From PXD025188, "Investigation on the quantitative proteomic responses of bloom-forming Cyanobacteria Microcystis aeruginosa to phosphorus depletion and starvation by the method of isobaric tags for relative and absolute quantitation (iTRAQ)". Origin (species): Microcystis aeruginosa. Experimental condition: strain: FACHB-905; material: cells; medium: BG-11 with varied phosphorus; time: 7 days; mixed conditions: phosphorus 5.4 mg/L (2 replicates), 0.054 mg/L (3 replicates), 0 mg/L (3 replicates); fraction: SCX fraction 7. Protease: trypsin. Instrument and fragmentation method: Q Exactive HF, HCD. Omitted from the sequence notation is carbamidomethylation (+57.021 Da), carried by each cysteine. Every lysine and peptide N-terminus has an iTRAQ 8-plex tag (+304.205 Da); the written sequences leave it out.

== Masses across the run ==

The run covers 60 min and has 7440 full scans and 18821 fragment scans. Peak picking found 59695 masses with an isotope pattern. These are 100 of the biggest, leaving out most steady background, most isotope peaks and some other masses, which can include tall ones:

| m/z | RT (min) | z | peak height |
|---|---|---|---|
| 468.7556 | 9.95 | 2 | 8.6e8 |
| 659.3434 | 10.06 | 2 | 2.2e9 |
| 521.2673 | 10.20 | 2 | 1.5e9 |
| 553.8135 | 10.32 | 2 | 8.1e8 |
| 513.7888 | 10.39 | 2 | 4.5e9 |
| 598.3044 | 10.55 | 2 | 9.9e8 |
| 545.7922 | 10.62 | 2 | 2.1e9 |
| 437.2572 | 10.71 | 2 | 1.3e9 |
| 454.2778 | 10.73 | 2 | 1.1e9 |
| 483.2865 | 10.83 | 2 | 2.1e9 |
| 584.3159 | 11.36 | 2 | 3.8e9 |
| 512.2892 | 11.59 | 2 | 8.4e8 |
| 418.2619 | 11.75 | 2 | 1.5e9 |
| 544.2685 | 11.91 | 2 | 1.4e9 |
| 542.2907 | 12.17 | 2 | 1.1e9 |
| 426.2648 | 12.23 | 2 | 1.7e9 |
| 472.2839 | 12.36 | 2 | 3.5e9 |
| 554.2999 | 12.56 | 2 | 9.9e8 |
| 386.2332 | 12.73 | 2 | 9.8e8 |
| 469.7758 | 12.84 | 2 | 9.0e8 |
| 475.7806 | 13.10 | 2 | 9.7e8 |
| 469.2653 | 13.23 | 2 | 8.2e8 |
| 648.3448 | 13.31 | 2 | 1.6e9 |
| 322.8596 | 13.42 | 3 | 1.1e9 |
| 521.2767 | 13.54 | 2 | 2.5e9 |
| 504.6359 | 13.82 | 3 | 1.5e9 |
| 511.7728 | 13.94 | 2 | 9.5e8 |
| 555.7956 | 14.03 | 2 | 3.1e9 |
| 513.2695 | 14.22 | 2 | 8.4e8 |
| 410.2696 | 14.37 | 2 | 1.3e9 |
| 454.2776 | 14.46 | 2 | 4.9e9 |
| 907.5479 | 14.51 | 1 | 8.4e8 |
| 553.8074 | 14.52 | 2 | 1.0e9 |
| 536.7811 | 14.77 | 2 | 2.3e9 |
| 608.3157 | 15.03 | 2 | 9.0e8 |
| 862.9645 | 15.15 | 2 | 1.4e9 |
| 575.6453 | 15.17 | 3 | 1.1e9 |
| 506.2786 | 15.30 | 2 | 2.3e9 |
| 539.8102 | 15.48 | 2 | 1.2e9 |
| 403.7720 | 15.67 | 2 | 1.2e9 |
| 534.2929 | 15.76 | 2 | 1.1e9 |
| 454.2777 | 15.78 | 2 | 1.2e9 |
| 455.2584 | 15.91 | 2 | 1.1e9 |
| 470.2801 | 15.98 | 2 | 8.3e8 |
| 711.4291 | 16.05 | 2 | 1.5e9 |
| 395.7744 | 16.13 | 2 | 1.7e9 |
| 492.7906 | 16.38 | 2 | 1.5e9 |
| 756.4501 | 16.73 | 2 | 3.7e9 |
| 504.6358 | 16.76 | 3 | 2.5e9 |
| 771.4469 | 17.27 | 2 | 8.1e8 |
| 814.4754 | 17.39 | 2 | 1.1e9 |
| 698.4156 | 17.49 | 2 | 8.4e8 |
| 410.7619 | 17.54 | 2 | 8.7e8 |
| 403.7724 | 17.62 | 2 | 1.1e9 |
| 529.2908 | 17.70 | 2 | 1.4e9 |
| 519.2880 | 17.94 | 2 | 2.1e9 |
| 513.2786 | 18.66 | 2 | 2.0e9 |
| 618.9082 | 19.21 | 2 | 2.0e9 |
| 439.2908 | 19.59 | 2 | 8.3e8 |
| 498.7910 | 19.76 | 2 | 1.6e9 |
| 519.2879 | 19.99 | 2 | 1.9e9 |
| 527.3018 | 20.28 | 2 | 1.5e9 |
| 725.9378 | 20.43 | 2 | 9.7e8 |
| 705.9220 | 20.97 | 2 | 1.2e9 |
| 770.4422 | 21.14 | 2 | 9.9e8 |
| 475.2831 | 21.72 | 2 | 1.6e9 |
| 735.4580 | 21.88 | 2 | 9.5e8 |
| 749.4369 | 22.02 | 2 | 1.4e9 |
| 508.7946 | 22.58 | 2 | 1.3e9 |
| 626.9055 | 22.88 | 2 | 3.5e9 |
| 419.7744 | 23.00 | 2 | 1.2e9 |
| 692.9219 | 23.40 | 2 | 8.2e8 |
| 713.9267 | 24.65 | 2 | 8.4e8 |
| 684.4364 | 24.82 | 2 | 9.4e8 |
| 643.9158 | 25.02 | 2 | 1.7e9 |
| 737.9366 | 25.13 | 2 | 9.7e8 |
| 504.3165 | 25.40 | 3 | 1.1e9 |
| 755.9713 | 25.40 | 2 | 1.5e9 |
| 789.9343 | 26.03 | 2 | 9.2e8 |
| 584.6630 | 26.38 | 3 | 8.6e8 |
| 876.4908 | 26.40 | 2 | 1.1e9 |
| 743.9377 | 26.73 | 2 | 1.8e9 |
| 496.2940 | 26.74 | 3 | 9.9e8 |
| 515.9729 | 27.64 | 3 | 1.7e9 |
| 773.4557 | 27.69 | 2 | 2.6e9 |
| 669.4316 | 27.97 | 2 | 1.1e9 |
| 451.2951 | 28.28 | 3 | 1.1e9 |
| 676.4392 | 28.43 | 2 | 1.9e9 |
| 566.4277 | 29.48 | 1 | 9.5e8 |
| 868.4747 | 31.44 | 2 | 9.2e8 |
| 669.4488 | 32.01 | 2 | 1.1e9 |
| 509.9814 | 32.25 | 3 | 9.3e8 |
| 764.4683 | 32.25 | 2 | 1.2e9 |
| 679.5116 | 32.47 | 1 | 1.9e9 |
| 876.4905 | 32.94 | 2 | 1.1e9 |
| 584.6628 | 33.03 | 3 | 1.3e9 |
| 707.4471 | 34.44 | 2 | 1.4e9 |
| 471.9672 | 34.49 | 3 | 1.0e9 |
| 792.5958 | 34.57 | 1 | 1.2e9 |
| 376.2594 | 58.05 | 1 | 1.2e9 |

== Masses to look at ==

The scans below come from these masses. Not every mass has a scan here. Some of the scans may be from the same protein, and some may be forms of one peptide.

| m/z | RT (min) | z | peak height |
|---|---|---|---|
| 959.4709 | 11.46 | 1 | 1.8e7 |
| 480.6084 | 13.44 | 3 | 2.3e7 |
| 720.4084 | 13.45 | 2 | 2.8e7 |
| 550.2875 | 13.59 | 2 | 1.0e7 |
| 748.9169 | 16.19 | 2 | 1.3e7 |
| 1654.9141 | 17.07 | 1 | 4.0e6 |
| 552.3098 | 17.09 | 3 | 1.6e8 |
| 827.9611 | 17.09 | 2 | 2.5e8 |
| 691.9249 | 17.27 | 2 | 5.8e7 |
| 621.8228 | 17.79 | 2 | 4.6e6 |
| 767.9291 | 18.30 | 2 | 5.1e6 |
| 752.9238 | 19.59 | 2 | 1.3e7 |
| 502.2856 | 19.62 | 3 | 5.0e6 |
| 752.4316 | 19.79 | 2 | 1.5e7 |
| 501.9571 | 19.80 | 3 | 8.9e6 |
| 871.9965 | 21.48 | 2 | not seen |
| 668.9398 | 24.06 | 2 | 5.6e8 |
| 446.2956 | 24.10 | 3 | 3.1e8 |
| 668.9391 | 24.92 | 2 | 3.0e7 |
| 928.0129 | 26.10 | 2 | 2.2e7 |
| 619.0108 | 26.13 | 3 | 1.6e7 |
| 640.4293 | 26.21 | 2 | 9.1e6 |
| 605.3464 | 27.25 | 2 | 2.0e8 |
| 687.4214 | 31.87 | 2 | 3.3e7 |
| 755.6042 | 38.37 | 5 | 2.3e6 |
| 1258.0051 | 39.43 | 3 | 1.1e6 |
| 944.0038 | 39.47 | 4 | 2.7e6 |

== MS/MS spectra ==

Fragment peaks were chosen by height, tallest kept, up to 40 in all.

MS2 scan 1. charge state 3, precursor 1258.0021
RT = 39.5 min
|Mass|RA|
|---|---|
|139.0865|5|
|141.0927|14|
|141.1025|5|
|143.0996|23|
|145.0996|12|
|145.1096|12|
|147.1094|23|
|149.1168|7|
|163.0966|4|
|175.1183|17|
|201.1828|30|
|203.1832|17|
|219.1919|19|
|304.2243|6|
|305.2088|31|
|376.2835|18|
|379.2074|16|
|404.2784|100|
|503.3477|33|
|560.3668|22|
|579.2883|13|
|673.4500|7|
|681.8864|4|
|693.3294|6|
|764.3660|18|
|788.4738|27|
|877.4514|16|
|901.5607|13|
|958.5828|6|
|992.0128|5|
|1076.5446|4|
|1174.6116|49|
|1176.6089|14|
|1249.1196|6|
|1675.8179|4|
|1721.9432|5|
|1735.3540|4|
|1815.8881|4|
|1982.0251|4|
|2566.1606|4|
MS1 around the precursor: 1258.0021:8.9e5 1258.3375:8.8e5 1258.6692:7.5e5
Interpreted peaks:
175.1183 → y1 +R
379.2074 → y3 +GF
579.2883 → y5 +AE
693.3294 → y6 +N
764.3660 → y7 +A
877.4514 → y8 +I
1174.6116 → y11 +PTV
404.2784 → b1 +V
503.3477 → b2 +V
560.3668 → b3 +G
673.4500 → b4 +I
788.4738 → b5 +D
901.5607 → b6 +L
958.5828 → b7 +G
376.2835 → a1
305.2088 → tag ion
ID: VVGIDLGTTNSCVAVMEGGKPTVIANAEGFR via the M+1 peak
Confidence: 0.70
Lower-ranked matches: VVGIDLGTTN(+0.98)SCVAVMEGGKPTVIANAEGFR - 0.15
A deamidated peptide is hard to tell from a heavier isotope of the unmodified one.

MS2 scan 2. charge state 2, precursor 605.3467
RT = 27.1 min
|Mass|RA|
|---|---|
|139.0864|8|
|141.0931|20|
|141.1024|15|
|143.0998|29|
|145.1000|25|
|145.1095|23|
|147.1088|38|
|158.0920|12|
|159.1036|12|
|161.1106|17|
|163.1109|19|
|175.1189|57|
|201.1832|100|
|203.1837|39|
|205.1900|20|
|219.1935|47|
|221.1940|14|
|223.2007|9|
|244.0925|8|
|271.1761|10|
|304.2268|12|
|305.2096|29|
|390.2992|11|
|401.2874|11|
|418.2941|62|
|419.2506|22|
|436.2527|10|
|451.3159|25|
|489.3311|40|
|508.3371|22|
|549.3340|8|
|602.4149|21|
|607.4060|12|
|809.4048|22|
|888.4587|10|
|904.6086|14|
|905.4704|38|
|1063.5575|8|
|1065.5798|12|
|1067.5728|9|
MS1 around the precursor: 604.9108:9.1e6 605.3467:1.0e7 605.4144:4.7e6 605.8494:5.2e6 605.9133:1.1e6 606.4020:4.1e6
Interpreted peaks:
175.1189 → y1 +R
401.2874 → y3 +IL
419.2506 → b1 +N
809.4048 → b4 +FNE
158.0920 → y1-NH3
271.1761 → y2-NH3
905.4704 → b5-NH3
ID: NFNEILR
Confidence: 0.65
Lower-ranked matches: NFNELLR - 0.20
I/L variants: identical fragment masses.

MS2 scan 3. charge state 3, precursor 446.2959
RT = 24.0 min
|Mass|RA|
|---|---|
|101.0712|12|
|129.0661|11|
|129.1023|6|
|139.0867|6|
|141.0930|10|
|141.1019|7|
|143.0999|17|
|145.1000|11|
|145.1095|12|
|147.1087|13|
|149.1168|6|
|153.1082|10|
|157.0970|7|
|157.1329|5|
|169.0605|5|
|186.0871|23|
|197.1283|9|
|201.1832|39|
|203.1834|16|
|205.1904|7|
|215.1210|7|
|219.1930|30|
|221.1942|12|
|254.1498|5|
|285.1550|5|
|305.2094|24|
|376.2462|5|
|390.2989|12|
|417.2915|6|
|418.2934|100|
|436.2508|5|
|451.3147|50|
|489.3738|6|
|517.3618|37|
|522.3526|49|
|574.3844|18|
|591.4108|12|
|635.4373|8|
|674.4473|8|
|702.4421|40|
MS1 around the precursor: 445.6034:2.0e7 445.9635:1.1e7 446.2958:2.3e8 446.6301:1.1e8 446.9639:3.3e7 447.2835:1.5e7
Interpreted peaks:
451.3147 → y1 +K
522.3526 → y2 +A
635.4373 → y3 +I
418.2934 → b1 +L
517.3618 → b2 +V
574.3844 → b3 +G
702.4421 → b4 +Q
390.2989 → a1
674.4473 → a4
129.1023 → int(VG-CO)
157.0970 → int(VG)
186.0871 → int(GQ)
285.1550 → int(VGQ)
101.0712 → imm(Q)
305.2094 → tag ion
ID: LVGQIAK
Confidence: 0.70
Lower-ranked matches: LVGQLAK - 0.30
I/L variants: identical fragment masses.

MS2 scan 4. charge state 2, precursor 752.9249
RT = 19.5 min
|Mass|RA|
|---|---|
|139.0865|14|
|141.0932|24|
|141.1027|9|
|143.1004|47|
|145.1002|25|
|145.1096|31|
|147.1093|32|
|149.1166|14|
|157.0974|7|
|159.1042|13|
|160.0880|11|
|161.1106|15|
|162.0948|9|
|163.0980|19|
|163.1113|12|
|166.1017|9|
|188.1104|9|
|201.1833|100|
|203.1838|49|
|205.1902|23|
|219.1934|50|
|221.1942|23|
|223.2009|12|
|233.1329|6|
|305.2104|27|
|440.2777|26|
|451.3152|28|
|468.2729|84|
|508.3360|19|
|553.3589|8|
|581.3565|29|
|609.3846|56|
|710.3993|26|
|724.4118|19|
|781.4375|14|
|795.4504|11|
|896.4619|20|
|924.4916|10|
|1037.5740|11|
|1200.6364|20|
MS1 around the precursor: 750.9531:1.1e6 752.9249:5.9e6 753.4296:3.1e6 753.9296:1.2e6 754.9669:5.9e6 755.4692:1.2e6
Interpreted peaks:
451.3152 → y1 +K
508.3360 → y2 +G
609.3846 → y3 +T
724.4118 → y4 +N(+0.98)
795.4504 → y5 +A
924.4916 → y6 +E
1037.5740 → y7 +I
468.2729 → b1 +Y
581.3565 → b2 +I
710.3993 → b3 +E
781.4375 → b4 +A
896.4619 → b5 +N(+0.98)
440.2777 → a1
553.3589 → a2
305.2104 → tag ion
ID: YIEAN(+0.98)TGK
Confidence: 0.99

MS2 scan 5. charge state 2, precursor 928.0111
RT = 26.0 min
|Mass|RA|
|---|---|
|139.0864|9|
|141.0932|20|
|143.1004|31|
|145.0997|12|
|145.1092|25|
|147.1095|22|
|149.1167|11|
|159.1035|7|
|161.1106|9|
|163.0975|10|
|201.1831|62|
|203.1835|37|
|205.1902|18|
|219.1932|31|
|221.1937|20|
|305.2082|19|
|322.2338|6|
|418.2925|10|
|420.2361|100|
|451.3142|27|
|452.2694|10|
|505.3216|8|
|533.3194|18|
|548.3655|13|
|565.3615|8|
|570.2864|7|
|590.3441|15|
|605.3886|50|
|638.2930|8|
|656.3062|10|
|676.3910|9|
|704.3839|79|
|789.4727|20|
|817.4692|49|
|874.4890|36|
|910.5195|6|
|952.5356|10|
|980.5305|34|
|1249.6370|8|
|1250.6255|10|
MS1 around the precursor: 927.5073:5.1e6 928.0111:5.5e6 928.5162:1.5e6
Interpreted peaks:
451.3142 → y1 +K
548.3655 → y2 +P
605.3886 → y3 +G
874.4890 → y6 +PGD
420.2361 → b1 +D
533.3194 → b2 +L
590.3441 → b3 +G
704.3839 → b4 +N
817.4692 → b5 +I
980.5305 → b6 +Y
1249.6370 → b9 +PGD
505.3216 → a2
676.3910 → a4
789.4727 → a5
952.5356 → a6
305.2082 → tag ion
ID: DLGNIYPGDGPK via the M+1 peak
Confidence: 0.99

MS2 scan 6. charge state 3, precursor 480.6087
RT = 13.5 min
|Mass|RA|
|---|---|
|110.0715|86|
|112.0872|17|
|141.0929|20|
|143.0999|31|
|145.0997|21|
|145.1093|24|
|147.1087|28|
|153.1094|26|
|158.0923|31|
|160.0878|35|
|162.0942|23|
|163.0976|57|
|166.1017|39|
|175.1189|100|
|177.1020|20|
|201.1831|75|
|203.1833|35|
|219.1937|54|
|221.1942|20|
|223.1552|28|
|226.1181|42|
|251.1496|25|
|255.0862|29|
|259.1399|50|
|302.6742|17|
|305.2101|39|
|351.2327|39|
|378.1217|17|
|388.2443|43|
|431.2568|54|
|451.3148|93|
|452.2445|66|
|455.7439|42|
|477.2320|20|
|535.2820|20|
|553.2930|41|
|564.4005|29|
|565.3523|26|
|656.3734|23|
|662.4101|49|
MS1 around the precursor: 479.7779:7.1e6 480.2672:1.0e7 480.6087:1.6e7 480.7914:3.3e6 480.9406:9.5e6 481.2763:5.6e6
Interpreted peaks:
451.3148 → y1 +K
565.3523 → y2 +N
662.4101 → y3 +P
452.2445 → b1 +M(+15.99)
553.2930 → b2 +T
535.2820 → b2-H2O
305.2101 → tag ion
ID: M(+15.99)TPQPNK
Confidence: 0.99

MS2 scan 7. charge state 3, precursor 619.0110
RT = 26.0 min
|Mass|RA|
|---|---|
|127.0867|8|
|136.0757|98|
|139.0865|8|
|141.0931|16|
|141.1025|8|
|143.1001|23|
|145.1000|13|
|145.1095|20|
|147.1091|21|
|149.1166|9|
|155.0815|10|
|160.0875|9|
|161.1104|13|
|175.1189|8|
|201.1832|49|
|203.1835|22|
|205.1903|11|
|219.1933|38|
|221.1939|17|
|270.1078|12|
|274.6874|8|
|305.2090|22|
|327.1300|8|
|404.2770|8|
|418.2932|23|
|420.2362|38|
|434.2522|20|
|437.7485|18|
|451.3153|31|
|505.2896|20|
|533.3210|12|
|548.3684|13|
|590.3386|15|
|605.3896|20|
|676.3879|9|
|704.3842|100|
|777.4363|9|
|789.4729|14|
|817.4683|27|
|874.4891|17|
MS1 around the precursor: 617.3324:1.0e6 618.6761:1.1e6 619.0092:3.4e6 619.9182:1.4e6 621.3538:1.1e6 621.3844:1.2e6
Interpreted peaks:
451.3153 → y1 +K
548.3684 → y2 +P
274.6874 → y2++
605.3896 → y3 +G
777.4363 → y5 +GD
874.4891 → y6 +P
437.7485 → y6++
420.2362 → b1 +D
533.3210 → b2 +L
590.3386 → b3 +G
704.3842 → b4 +N
817.4683 → b5 +I
676.3879 → a4
789.4729 → a5
127.0867 → int(PG-CO)
155.0815 → int(PG)
270.1078 → int(PGD)
327.1300 → int(PGDG)
136.0757 → imm(Y)
305.2090 → tag ion
ID: DLGNIYPGDGPK via the M+1 peak
Confidence: 0.99

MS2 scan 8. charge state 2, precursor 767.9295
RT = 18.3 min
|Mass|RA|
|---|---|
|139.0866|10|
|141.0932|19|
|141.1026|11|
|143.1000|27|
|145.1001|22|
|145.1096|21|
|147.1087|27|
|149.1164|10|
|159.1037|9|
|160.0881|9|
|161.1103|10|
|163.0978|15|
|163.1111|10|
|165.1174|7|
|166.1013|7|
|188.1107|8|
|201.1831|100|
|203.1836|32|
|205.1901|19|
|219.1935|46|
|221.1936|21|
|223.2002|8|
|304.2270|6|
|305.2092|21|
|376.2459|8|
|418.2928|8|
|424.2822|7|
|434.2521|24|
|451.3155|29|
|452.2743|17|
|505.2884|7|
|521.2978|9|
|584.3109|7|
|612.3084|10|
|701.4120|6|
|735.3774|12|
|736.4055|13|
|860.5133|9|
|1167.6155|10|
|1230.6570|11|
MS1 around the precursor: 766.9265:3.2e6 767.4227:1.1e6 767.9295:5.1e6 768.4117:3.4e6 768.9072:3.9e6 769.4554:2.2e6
Interpreted peaks:
451.3155 → y1 +K
701.4120 → y3 +SY
434.2521 → b1 +E
505.2884 → b2 +A
735.3774 → b4 +TE
305.2092 → tag ion
ID: EATEVSYK
Confidence: 0.65

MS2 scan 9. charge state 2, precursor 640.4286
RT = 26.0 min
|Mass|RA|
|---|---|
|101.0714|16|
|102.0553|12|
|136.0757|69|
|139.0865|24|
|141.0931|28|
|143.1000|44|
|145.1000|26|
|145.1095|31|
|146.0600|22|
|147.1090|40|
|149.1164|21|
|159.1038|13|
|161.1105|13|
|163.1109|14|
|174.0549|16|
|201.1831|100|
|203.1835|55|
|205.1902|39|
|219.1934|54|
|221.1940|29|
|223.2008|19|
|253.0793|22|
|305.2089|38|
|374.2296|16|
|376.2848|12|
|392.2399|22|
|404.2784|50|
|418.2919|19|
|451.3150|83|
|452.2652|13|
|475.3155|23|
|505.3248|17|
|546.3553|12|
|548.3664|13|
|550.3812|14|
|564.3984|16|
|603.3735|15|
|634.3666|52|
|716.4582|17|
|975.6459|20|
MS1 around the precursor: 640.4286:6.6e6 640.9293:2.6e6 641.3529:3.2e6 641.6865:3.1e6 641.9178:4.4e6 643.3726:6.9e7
Interpreted peaks:
451.3150 → y1 +K
564.3984 → y2 +L
404.2784 → b1 +V
475.3155 → b2 +A
546.3553 → b3 +A
603.3735 → b4 +G
716.4582 → b5 +L
376.2848 → a1
305.2089 → tag ion
ID: VAAGLLK
Confidence: 0.70
Lower-ranked matches: VAAGILK - 0.15
I/L variants: identical fragment masses.

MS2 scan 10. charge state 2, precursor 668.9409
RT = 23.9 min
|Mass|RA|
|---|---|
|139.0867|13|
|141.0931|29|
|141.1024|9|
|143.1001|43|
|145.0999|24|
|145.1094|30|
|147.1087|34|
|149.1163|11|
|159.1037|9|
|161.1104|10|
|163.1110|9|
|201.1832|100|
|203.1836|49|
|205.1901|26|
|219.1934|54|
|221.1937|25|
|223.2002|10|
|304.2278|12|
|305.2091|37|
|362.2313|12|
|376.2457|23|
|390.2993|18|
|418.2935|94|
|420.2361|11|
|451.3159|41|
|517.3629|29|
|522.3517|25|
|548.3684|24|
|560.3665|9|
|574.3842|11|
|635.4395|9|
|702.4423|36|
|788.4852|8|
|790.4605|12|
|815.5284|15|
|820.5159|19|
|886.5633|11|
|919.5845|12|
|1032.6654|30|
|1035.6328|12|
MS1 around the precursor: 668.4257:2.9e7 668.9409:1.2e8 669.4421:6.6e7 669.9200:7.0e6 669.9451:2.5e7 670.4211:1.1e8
Interpreted peaks:
451.3159 → y1 +K
522.3517 → y2 +A
635.4395 → y3 +I
820.5159 → y5 +GQ
919.5845 → y6 +V
418.2935 → b1 +L
517.3629 → b2 +V
574.3842 → b3 +G
702.4423 → b4 +Q
815.5284 → b5 +I
886.5633 → b6 +A
390.2993 → a1
305.2091 → tag ion
ID: LVGQIAK
Confidence: 0.70
Lower-ranked matches: LVGQLAK - 0.30
I/L variants: identical fragment masses.

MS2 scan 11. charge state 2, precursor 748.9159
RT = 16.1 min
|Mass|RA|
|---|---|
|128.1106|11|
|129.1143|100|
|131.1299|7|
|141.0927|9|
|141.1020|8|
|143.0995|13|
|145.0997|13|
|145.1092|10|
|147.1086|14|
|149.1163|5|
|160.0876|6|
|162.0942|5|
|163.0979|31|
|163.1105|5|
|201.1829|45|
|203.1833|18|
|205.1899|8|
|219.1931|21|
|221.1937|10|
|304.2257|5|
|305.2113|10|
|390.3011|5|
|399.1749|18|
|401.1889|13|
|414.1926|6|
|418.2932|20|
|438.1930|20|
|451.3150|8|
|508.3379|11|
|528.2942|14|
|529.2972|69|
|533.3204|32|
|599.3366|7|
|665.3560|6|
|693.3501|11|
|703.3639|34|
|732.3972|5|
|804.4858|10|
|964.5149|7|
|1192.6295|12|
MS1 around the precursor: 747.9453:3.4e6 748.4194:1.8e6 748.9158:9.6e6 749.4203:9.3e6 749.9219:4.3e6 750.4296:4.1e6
Interpreted peaks:
451.3150 → y1 +K
508.3379 → y2 +G
804.4858 → y5 +PAQ
964.5149 → y6 +C
418.2932 → b1 +L
533.3204 → b2 +D
693.3501 → b3 +C
390.3011 → a1
665.3560 → a3
305.2113 → tag ion
ID: LDCPAQGK
Confidence: 0.99

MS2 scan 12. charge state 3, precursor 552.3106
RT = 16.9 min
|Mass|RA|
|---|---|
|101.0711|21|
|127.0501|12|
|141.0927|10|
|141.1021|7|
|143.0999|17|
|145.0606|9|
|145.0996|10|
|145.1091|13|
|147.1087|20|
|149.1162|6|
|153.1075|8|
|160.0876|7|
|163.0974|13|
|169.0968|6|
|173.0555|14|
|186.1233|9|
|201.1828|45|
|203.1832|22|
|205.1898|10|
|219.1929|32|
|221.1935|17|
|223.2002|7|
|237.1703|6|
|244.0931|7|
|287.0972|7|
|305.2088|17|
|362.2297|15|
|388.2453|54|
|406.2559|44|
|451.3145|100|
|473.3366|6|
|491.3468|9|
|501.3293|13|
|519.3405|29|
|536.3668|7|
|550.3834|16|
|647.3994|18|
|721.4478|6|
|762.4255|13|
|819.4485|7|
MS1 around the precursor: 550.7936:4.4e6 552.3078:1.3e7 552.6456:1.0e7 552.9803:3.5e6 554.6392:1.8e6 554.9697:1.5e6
Interpreted peaks:
451.3145 → y1 +K
550.3834 → y2 +V
721.4478 → y4 +GN
406.2559 → b1 +T
519.3405 → b2 +L
647.3994 → b3 +Q
762.4255 → b4 +D
819.4485 → b5 +G
501.3293 → b2-H2O
491.3468 → a2
287.0972 → int(N(+0.98)GN)
101.0711 → imm(Q)
305.2088 → tag ion
ID: TLQDGN(+0.98)GNVK
Confidence: 0.95

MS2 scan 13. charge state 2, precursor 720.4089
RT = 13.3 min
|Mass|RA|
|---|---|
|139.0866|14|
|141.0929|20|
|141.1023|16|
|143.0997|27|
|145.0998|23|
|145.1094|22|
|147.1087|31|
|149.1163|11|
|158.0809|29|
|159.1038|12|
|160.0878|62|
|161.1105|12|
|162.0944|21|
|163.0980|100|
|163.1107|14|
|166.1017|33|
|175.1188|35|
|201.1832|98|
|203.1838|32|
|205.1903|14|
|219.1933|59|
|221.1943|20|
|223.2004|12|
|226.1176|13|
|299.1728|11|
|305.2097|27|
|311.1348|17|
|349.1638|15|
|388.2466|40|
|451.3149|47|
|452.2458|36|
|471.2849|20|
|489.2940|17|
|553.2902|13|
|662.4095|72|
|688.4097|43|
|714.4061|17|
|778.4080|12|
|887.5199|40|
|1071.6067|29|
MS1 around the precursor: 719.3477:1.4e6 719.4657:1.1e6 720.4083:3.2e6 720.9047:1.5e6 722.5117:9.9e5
Same neutral mass as scan 6, at another charge and at about the same time. The peaks in common include that scan's b1, b2, y1 and y3.
Interpreted peaks:
451.3149 → y1 +K
662.4095 → y3 +PN
887.5199 → y5 +PQ
452.2458 → b1 +M(+15.99)
553.2902 → b2 +T
778.4080 → b4 +PQ
489.2940 → b2-CH4SO
714.4061 → b4-CH4SO
688.4097 → p-CH4SO++
305.2097 → tag ion
ID: M(+15.99)TPQPNK
Confidence: 0.90

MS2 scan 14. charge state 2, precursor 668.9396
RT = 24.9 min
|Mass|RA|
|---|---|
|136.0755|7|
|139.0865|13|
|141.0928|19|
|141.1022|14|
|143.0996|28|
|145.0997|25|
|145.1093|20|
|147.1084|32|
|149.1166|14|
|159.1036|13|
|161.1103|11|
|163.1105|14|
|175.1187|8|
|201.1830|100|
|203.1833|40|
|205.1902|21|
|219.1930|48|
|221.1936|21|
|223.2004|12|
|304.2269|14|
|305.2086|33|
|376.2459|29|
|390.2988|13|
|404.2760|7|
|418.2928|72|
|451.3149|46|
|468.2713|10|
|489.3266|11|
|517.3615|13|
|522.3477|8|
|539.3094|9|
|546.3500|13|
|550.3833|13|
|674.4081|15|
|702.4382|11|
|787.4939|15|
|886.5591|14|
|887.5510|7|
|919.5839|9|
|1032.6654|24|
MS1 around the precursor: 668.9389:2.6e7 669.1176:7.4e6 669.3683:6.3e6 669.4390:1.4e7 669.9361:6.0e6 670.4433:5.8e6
Interpreted peaks:
451.3149 → y1 +K
522.3477 → y2 +A
919.5839 → y6
418.2928 → b1 +L
517.3615 → b2 +V
702.4382 → b4 +GQ
886.5591 → b6 +IA
390.2988 → a1
305.2086 → tag ion
ID: LVGQIAK
Confidence: 0.65
Lower-ranked matches: LVGQLAK - 0.30
I/L variants: identical fragment masses.

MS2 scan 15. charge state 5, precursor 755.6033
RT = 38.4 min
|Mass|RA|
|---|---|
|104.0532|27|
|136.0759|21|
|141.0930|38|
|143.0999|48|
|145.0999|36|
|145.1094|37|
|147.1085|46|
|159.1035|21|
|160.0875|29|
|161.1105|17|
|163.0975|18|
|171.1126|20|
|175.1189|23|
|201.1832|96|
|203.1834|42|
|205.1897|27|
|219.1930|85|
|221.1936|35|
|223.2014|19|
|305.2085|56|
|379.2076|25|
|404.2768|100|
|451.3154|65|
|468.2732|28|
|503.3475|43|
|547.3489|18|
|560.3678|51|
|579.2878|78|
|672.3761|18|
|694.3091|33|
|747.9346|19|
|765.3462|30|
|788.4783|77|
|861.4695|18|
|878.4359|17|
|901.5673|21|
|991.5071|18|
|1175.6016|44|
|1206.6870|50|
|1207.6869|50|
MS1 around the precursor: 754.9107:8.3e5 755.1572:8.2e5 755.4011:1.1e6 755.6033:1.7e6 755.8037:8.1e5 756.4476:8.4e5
Interpreted peaks:
175.1189 → y1 +R
379.2076 → y3 +GF
579.2878 → y5 +AE
694.3091 → y6 +N(+0.98)
765.3462 → y7 +A
878.4359 → y8 +I
1175.6016 → y11 +PTV
861.4695 → y14++ +GGK
991.5071 → y16++ +ME
404.2768 → b1 +V
503.3475 → b2 +V
560.3678 → b3 +G
788.4783 → b5 +ID
901.5673 → b6 +L
547.3489 → int(GGK)
104.0532 → imm(M)
ID: VVGIDLGTTNSCVAVMEGGKPTVIAN(+0.98)AEGFR via the M+2 peak
Confidence: 0.90

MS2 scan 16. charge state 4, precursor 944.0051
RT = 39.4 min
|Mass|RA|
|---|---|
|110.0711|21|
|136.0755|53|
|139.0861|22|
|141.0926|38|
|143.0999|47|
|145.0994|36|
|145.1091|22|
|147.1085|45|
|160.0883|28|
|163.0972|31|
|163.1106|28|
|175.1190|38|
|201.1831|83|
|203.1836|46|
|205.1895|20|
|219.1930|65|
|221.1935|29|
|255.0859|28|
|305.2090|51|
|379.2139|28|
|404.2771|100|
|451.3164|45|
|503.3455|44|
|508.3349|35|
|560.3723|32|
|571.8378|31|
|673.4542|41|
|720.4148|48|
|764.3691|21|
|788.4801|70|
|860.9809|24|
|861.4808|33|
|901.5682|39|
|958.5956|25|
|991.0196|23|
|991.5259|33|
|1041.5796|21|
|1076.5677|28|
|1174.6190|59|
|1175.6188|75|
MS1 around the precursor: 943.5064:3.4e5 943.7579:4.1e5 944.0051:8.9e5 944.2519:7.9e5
Interpreted peaks:
175.1190 → y1 +R
379.2139 → y3 +GF
764.3691 → y7
1174.6190 → y11
860.9809 → y14++ +GGK
991.0196 → y16++ +ME
404.2771 → b1 +V
503.3455 → b2 +V
560.3723 → b3 +G
673.4542 → b4 +I
788.4801 → b5 +D
901.5682 → b6 +L
958.5956 → b7 +G
861.4808 → y14++ M+1
991.5259 → y16++ M+1
1175.6188 → y11 M+1
ID: VVGIDLGTTNSCVAVMEGGKPTVIANAEGFR via the M+2 peak
Confidence: 0.80
Lower-ranked matches: VVGIDLGTTN(+0.98)SCVAVMEGGKPTVIANAEGFR via the M+1 peak - 0.10
A deamidated peptide is hard to tell from a heavier isotope of the unmodified one.

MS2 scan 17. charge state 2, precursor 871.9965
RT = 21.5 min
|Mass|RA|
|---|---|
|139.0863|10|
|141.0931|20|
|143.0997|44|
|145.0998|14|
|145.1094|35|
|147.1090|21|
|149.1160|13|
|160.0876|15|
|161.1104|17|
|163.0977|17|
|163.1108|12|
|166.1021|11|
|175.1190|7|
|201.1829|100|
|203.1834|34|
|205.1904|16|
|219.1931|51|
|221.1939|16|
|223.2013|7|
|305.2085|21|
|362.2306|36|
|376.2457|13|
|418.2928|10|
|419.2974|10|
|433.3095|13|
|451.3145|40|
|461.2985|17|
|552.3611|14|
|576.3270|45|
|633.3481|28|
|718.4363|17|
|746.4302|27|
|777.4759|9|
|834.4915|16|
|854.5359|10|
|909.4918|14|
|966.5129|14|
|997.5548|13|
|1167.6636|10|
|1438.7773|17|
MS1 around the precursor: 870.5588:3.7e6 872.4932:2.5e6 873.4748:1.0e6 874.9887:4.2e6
Interpreted peaks:
451.3145 → y1 +K
552.3611 → y2 +T
777.4759 → y4 +PQ
834.4915 → y5 +G
997.5548 → y6 +Y
1167.6636 → y8 +GI
362.2306 → b1 +G
461.2985 → b2 +V
576.3270 → b3 +D
633.3481 → b4 +G
746.4302 → b5 +I
909.4918 → b6 +Y
966.5129 → b7 +G
433.3095 → a2
718.4363 → a5
305.2085 → tag ion
ID: GVDGIYGPQTK
Confidence: 0.99

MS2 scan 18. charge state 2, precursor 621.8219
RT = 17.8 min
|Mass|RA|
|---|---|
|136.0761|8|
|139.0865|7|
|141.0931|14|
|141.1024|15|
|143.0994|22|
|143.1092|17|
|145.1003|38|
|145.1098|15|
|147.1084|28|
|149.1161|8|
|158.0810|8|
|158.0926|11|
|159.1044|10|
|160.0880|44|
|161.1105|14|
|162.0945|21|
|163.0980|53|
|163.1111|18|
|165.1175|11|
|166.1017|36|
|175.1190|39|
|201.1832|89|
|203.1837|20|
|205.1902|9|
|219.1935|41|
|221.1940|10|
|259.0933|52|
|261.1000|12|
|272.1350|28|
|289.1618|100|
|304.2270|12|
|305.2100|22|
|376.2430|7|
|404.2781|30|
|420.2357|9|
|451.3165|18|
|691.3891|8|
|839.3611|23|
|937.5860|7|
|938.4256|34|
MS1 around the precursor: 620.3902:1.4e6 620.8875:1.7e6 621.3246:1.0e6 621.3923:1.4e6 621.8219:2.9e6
Interpreted peaks:
175.1190 → y1 +R
289.1618 → y2 +N
839.3611 → y8
404.2781 → b1 +V
158.0926 → y1-NH3
272.1350 → y2-NH3
305.2100 → tag ion
ID: VGSFSGDNR
Confidence: 0.60

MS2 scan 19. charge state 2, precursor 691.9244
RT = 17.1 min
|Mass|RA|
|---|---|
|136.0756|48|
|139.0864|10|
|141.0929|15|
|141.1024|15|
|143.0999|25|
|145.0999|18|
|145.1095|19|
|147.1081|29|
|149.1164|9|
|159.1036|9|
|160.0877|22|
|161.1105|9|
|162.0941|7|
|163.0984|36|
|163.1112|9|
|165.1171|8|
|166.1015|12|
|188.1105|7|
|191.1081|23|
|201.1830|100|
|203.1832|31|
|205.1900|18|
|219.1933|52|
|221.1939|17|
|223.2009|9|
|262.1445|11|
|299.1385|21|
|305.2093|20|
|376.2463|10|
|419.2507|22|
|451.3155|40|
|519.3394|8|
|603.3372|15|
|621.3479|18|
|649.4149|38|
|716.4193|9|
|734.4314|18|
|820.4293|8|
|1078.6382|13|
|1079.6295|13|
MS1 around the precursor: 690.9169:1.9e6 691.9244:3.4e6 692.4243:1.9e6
Interpreted peaks: no ion series assigned
ID: unassigned

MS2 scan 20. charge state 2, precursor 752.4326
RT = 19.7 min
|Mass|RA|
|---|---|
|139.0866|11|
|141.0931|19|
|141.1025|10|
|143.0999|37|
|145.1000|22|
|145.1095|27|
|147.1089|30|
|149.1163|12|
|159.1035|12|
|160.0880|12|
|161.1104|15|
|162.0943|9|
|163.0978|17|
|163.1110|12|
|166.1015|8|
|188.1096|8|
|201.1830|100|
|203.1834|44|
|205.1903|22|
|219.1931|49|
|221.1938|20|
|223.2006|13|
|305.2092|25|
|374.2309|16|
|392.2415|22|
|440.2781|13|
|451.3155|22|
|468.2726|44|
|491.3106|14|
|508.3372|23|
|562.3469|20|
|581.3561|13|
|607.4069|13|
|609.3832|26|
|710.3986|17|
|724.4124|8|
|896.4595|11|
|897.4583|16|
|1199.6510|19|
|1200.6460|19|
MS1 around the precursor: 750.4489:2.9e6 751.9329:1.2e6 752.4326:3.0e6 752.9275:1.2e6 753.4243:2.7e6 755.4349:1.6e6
Relative to scan 4, this peptide measures about 0.98 Da lighter. Shared peaks include that scan's b1, b2, b3, y1, y2 and y3.
Interpreted peaks:
451.3155 → y1 +K
508.3372 → y2 +G
609.3832 → y3 +T
468.2726 → b1 +Y
581.3561 → b2 +I
710.3986 → b3 +E
491.3106 → y2-NH3
440.2781 → a1
305.2092 → tag ion
ID: YIEANTGK
Confidence: 0.99

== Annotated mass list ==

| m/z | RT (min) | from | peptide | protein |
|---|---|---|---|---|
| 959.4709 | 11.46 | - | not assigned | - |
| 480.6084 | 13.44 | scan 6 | M(+15.99)TPQPNK | Peroxiredoxin (B0JNP3) |
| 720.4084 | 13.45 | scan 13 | M(+15.99)TPQPNK | Peroxiredoxin (B0JNP3) |
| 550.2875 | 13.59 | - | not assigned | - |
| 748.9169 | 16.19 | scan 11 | LDCPAQGK | dnaK |
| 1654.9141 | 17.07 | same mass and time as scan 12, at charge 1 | TLQDGN(+0.98)GNVK | dnaK |
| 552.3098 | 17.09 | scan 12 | TLQDGN(+0.98)GNVK | dnaK |
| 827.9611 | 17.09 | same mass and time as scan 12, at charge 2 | TLQDGN(+0.98)GNVK | dnaK |
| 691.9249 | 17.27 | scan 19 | not assigned | - |
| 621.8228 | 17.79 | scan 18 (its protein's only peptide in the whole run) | VGSFSGDNR (uncertain) | ycf45, if the peptide is right (rests on one peptide) |
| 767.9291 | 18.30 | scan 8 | EATEVSYK (uncertain) | dnaK, if the peptide is right |
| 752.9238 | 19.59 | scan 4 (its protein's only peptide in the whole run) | YIEAN(+0.98)TGK | Glycosyl transferase (B0JTT7) (rests on one peptide) |
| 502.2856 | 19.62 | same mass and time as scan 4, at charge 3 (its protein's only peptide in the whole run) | YIEAN(+0.98)TGK | Glycosyl transferase (B0JTT7) (rests on one peptide) |
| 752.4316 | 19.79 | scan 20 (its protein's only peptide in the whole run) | YIEANTGK | Glycosyl transferase (B0JTT7) (rests on one peptide) |
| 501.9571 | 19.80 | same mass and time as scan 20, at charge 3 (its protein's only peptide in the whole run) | YIEANTGK | Glycosyl transferase (B0JTT7) (rests on one peptide) |
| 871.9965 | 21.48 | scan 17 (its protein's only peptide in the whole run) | GVDGIYGPQTK | Chitinase (B0JIF4) (rests on one peptide) |
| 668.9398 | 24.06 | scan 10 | LVGQIAK (I or L uncertain) | dnaK |
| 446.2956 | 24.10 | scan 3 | LVGQIAK (I or L uncertain) | dnaK |
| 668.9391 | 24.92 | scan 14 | LVGQIAK (I or L uncertain) | dnaK |
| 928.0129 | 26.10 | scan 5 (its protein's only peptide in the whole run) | DLGNIYPGDGPK via the M+1 peak | Chitinase (B0JIF4) (rests on one peptide) |
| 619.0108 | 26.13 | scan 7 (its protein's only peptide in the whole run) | DLGNIYPGDGPK via the M+1 peak | Chitinase (B0JIF4) (rests on one peptide) |
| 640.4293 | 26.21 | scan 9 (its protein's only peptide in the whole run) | VAAGLLK (I or L uncertain) | clpX (rests on one peptide) |
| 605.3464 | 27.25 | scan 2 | NFNEILR (I or L uncertain) | Peroxiredoxin (B0JNP3) |
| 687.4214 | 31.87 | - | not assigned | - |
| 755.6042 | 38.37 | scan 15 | VVGIDLGTTNSCVAVMEGGKPTVIAN(+0.98)AEGFR via the M+2 peak | dnaK |
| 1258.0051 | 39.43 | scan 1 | VVGIDLGTTNSCVAVMEGGKPTVIANAEGFR via the M+1 peak (uncertain) | dnaK |
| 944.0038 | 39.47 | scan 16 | VVGIDLGTTNSCVAVMEGGKPTVIANAEGFR via the M+2 peak (uncertain) | dnaK |

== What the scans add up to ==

- Scans 1, 3, 10, 11, 12, 14, 15 and 16: 4 peptides of Chaperone protein DnaK (dnaK, B0JTZ6). These scans cover residues 4-34, 49-55 and 91-108 of its 634 residues. Scan 8 may belong here too.
- Scans 2, 6 and 13: 2 peptides of Peroxiredoxin (MAE_36510, B0JNP3). These scans cover residues 146-152 and 205-211 of its 211 residues.
- Scans 5, 7 and 17: 2 peptides of Chitinase (MAE_26300, B0JIF4). These scans cover residues 42-52 and 158-169 of its 261 residues.